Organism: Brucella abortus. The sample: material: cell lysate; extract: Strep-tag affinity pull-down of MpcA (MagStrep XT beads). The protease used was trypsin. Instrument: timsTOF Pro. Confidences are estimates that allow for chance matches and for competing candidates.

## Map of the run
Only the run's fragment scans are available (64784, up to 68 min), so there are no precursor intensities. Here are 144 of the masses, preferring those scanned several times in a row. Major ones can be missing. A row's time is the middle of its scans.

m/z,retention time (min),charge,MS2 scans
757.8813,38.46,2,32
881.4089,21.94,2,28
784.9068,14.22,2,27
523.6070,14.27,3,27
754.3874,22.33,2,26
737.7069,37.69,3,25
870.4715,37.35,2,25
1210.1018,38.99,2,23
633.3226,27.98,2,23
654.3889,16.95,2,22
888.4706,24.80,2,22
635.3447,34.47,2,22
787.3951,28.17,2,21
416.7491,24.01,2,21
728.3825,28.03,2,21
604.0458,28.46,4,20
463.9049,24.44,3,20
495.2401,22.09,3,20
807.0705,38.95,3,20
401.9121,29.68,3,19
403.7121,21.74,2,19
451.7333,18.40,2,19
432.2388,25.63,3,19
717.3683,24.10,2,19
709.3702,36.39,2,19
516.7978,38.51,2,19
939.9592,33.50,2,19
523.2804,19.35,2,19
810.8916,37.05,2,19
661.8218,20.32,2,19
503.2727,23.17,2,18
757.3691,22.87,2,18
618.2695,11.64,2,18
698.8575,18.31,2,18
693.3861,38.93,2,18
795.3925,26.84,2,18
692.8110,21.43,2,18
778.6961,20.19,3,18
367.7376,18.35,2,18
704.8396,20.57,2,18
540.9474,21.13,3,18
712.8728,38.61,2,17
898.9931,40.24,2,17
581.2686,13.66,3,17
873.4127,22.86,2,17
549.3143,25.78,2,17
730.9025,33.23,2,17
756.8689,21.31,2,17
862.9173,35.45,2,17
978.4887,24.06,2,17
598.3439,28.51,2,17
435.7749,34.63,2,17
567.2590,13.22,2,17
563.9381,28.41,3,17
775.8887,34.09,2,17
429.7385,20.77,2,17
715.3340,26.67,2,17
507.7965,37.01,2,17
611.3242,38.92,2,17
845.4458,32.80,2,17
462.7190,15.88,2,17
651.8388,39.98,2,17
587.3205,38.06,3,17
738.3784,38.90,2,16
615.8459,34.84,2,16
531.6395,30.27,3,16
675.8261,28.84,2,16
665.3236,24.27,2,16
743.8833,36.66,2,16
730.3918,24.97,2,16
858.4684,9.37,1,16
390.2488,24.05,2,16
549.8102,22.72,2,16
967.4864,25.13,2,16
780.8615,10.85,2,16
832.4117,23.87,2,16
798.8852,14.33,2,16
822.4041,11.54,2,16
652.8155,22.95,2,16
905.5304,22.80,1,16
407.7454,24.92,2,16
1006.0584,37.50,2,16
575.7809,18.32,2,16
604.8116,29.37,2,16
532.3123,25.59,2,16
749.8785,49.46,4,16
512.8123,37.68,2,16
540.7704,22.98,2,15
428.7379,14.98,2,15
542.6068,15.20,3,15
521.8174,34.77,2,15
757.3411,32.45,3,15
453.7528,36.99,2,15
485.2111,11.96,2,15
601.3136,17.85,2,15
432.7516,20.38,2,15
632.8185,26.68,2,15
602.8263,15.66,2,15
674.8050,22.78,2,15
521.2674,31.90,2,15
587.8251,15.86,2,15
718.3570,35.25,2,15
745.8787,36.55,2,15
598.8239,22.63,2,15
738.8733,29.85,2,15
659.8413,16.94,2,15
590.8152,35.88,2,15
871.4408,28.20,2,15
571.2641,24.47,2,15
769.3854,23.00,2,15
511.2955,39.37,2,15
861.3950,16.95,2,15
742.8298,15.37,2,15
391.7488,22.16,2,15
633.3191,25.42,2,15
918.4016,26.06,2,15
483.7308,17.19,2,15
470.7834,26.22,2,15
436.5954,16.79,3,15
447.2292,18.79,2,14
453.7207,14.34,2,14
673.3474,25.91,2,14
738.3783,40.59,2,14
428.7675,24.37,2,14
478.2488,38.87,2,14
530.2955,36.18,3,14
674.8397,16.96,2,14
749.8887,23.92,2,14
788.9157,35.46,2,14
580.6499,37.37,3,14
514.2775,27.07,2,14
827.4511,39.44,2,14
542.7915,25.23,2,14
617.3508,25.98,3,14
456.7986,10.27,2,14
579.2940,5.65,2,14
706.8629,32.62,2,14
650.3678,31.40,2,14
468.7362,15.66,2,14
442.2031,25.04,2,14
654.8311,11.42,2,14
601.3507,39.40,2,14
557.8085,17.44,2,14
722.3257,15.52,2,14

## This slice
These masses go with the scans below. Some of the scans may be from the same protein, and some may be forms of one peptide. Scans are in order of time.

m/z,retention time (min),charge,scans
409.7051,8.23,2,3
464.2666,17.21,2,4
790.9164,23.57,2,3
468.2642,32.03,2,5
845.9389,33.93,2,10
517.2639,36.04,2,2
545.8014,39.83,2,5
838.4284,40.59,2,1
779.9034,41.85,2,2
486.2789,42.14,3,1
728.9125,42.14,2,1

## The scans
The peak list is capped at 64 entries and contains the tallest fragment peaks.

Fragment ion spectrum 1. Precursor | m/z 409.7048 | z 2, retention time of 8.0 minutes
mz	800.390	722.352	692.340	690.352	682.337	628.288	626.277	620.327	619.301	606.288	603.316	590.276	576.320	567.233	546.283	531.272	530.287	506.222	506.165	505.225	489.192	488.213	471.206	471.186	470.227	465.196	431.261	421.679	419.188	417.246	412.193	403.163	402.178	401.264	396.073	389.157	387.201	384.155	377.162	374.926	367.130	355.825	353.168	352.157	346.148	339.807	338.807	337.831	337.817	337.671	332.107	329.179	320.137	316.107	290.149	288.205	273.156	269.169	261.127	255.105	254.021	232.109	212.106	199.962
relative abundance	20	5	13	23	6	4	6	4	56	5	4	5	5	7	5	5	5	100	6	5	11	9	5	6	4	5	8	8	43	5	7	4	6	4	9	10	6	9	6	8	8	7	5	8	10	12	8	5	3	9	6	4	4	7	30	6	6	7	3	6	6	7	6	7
Proposed peptide: QALSEDR, 0.99
Peak identities: 290.149 y2, 419.188 y3, 506.222 y4, 619.301 y5, 690.352 y6, 488.213 y4-H2O, 489.192 y4-NH3, 626.277 b6-H2O, 332.107 int(SED)

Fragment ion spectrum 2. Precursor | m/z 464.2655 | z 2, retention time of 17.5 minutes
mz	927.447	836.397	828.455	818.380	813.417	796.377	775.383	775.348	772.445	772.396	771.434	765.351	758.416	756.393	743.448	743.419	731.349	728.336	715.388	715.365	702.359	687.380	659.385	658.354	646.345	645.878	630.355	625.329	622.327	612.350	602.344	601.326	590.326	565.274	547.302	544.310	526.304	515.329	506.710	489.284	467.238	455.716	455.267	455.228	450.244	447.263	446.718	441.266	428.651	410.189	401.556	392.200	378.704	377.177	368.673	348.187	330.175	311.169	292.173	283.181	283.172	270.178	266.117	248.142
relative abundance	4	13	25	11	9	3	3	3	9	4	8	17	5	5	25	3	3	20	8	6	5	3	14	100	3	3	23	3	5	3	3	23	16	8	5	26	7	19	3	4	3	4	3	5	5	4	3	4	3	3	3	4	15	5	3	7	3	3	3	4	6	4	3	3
Proposed peptide: VGIGGPVGSGK, 0.99
Peak identities: 348.187 y4, 447.263 y5, 544.310 y6, 601.326 y7, 658.354 y8, 771.434 y9, 828.455 y10, 270.178 b3, 330.175 y4-H2O, 526.304 y6-H2O, 455.267 parent-H2O²⁺, 311.169 int(GGPV)

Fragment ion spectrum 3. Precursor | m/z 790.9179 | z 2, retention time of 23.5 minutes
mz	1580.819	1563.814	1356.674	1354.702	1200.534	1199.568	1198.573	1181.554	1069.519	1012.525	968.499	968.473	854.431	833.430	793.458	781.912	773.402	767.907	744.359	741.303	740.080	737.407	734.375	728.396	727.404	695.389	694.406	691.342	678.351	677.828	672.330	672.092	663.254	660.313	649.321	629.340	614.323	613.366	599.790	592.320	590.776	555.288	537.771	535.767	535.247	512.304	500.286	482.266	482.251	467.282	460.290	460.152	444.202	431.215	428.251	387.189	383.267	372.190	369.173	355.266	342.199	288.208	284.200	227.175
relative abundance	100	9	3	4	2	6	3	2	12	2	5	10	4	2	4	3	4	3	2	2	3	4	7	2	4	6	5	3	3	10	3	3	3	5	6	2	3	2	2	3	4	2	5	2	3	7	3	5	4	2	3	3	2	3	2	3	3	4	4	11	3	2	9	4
Proposed peptide: IIGVETGGC[Carbamidomethyl]PHTAIR, 0.99
Peak identities: 288.208 y2, 460.290 y4, 694.406 y6, 854.431 y7, 968.473 y9, 1069.519 y10, 1198.573 y11, 599.790 y11²⁺, 649.321 y12²⁺, 677.828 y13²⁺, 734.375 y14²⁺, 227.175 b2, 284.200 b3, 383.267 b4, 512.304 b5, 613.366 b6, 727.404 b8, 1181.554 y11-NH3, 590.776 y11-H2O²⁺, 781.912 parent-H2O²⁺, 1580.819 parent, 387.189 int(GVET)

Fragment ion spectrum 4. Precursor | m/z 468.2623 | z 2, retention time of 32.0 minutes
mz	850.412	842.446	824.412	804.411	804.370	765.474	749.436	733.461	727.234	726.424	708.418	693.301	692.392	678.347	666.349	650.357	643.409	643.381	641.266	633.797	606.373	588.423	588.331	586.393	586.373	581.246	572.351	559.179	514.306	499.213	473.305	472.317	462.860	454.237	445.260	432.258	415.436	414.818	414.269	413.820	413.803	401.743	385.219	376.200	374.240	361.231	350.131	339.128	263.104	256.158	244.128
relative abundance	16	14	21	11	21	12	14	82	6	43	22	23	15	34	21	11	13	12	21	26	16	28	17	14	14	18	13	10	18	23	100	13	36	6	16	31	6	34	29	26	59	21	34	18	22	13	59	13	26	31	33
Proposed peptide: SDFLVINK, 0.98
Peak identities: 374.240 y3, 473.305 y4, 586.393 y5, 733.461 y6, 350.131 b3, 244.128 y2-NH3

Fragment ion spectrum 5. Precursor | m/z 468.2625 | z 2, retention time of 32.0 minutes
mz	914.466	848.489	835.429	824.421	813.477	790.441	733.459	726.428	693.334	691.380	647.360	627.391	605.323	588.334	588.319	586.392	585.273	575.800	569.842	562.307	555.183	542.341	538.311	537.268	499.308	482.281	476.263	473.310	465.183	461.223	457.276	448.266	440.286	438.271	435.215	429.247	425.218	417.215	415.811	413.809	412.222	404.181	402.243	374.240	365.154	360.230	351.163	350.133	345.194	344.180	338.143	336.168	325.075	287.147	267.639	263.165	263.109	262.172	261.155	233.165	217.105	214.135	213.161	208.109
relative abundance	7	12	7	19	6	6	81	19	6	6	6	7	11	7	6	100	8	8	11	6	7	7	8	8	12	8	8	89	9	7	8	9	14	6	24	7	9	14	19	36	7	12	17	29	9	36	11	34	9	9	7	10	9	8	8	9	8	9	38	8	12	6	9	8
The same precursor as scan 4 and at about the same time. Shared peaks include that scan's b3, y3, y4, y5 and y6.
Proposed peptide: SDFLVINK, 0.99
Peak identities: 261.155 y2, 374.240 y3, 473.310 y4, 586.392 y5, 733.459 y6, 848.489 y7, 350.133 b3, 360.230 int(FLV), 440.286 int(LVIN)

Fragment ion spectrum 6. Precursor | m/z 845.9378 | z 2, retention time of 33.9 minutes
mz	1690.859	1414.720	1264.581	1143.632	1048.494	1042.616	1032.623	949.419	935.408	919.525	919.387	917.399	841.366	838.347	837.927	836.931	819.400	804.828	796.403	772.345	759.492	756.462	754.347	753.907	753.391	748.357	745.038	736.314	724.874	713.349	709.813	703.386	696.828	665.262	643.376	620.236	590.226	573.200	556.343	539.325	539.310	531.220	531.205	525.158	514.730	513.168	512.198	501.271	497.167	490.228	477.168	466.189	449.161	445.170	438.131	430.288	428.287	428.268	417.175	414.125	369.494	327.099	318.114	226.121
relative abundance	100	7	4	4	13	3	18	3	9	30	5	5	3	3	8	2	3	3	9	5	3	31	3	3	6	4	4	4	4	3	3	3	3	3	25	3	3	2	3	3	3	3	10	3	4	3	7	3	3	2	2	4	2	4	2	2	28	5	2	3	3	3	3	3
Proposed peptide: unknown
Part of the spectrum fits: VSGGNDQLYLSQPLAK (2+), giving 428.287 y4, 556.343 y5, 643.376 y6, 756.462 y7, 919.525 y8

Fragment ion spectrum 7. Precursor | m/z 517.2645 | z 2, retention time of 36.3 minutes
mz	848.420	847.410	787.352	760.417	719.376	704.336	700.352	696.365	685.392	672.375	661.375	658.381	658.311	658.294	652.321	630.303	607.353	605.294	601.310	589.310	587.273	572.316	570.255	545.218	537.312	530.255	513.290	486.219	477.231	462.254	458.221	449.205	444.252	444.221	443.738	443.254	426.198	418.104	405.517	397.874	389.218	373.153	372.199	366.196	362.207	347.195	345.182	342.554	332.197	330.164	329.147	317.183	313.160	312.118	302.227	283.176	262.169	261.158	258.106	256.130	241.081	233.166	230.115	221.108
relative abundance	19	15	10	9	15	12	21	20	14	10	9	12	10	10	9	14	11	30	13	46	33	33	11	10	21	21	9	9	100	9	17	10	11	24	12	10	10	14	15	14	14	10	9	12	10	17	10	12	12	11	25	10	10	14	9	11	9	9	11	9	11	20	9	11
Proposed peptide: FITDIQEAP, 0.90
Peak identities: 261.158 b2, 362.207 b3, 477.231 b4, 847.410 b7, 426.198 y4-H2O, 572.316 b5-H2O, 233.166 a2

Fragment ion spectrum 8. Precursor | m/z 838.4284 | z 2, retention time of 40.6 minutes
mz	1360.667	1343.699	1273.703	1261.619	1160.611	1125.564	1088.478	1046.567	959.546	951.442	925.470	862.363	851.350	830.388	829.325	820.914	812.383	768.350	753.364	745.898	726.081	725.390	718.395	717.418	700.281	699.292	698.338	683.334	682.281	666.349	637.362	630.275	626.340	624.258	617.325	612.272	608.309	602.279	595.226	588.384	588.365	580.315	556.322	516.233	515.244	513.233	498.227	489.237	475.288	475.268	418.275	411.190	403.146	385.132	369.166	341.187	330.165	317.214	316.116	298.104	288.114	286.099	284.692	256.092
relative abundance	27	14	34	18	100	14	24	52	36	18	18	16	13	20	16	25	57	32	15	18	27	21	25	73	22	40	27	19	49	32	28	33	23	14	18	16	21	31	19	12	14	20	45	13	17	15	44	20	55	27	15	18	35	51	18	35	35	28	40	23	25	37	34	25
Proposed peptide: EDASINLQAVVEMTR, 0.90
Peak identities: 1046.567 y9, 1160.611 y10, 1273.703 y11, 637.362 y11²⁺, 316.116 b3, 403.146 b4, 516.233 b5, 630.275 b6, 1343.699 y12-NH3, 298.104 b3-H2O, 385.132 b4-H2O, 498.227 b5-H2O, 612.272 b6-H2O, 288.114 a3, 602.279 a6

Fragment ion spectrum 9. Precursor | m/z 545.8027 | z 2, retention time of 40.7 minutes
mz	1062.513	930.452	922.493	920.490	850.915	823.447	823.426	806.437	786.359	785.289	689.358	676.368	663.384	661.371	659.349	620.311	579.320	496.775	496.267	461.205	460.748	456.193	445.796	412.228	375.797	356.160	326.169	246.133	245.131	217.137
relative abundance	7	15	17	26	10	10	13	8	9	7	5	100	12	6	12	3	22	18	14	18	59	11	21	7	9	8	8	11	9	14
Proposed peptide: unknown

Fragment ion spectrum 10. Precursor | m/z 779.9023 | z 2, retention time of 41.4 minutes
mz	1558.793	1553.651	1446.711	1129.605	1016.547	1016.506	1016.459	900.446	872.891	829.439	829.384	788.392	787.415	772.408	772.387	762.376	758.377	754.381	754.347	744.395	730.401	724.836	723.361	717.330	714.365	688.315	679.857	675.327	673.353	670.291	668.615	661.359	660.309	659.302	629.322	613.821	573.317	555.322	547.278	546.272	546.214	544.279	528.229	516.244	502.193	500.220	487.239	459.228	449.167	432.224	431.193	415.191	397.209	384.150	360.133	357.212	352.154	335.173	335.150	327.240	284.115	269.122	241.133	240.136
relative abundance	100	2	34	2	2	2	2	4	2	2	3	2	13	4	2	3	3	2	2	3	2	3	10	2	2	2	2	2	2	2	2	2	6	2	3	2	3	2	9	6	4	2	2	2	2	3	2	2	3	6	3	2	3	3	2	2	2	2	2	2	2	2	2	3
Proposed peptide: LPGEFDIGAINPGMK, 0.99
Peak identities: 335.173 y3, 432.224 y4, 546.272 y5, 730.401 y7, 787.415 y8, 723.361 y14²⁺, 397.209 b4, 544.279 b5, 659.302 b6, 772.387 b7, 900.446 b9, 714.365 y14-H2O²⁺, 754.381 b7-H2O, 744.395 a7, 1558.793 parent

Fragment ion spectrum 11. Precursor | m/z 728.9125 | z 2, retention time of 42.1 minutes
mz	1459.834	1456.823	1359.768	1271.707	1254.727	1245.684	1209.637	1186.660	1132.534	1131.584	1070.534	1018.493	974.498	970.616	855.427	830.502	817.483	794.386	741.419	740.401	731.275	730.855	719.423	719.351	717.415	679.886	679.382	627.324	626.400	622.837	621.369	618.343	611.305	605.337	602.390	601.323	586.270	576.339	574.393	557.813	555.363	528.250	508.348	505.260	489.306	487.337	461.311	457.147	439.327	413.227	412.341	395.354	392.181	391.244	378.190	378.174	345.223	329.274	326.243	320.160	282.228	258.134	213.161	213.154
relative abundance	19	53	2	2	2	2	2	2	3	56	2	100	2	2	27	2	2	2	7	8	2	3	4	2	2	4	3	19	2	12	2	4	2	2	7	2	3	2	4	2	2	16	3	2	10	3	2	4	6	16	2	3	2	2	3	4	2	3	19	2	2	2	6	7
Proposed peptide: VLIIYDIVDHTR, 0.99
Peak identities: 413.227 y3, 528.250 y4, 627.324 y5, 740.401 y6, 855.427 y7, 1018.493 y8, 1131.584 y9, 622.837 y10²⁺, 679.382 y11²⁺, 213.161 b2, 326.243 b3, 439.327 b4, 602.390 b5, 717.415 b6, 830.502 b7, 574.393 a5, 1456.823 parent, 392.181 int(IYD), 679.886 y11²⁺+i

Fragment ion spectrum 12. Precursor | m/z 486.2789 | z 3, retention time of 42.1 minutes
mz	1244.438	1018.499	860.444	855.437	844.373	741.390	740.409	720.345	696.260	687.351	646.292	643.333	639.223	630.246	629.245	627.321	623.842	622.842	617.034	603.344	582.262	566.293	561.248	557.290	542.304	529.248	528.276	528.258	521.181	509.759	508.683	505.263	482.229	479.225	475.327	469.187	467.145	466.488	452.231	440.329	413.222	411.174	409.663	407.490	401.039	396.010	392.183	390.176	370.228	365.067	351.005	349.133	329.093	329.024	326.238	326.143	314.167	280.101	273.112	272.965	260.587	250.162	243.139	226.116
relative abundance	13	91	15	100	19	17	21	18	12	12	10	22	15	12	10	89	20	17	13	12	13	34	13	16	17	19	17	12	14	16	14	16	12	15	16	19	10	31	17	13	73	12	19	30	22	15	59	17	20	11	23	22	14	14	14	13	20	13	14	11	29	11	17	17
The same neutral mass as scan 11, at another charge and at about the same time. Shared peaks include scan 11's b3, y3, y4, y5, y6, y7, y8 and y10²⁺.
Proposed peptide: VLIIYDIVDHTR, 0.99
Peak identities: 413.222 y3, 528.258 y4, 627.321 y5, 314.167 y5²⁺, 740.409 y6, 855.437 y7, 1018.499 y8, 509.759 y8²⁺, 566.293 y9²⁺, 622.842 y10²⁺, 326.238 b3, 557.290 y9-H2O²⁺, 392.183 int(IYD)

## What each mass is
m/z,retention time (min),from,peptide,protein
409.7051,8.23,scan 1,QALSEDR,ureG1
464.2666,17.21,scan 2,VGIGGPVGSGK,ureG1
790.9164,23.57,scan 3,IIGVETGGC[Carbamidomethyl]PHTAIR,ureG1
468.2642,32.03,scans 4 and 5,SDFLVINK,ureG1
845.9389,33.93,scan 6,unlabelled,-
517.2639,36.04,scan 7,FITDIQEAP,DUF1344 domain-containing protein (Q57ET9)
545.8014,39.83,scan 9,unlabelled,-
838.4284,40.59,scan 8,EDASINLQAVVEMTR,ureG1
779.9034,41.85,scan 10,LPGEFDIGAINPGMK,DUF1344 domain-containing protein (Q57ET9)
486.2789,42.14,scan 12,VLIIYDIVDHTR,DUF1344 domain-containing protein (Q57ET9)
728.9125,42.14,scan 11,VLIIYDIVDHTR,DUF1344 domain-containing protein (Q57ET9)

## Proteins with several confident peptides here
- Scans 1, 2, 3, 4, 5 and 8: 5 peptides of Urease accessory protein UreG 1 (ureG1, P0C856). These scans cover residues 10-20, 57-93 and 145-152 of its 208 residues.
- Scans 7, 10, 11 and 12: 3 peptides of DUF1344 domain-containing protein (BruAb1_0449, Q57ET9). These scans cover residues 48-83 of its 83 residues.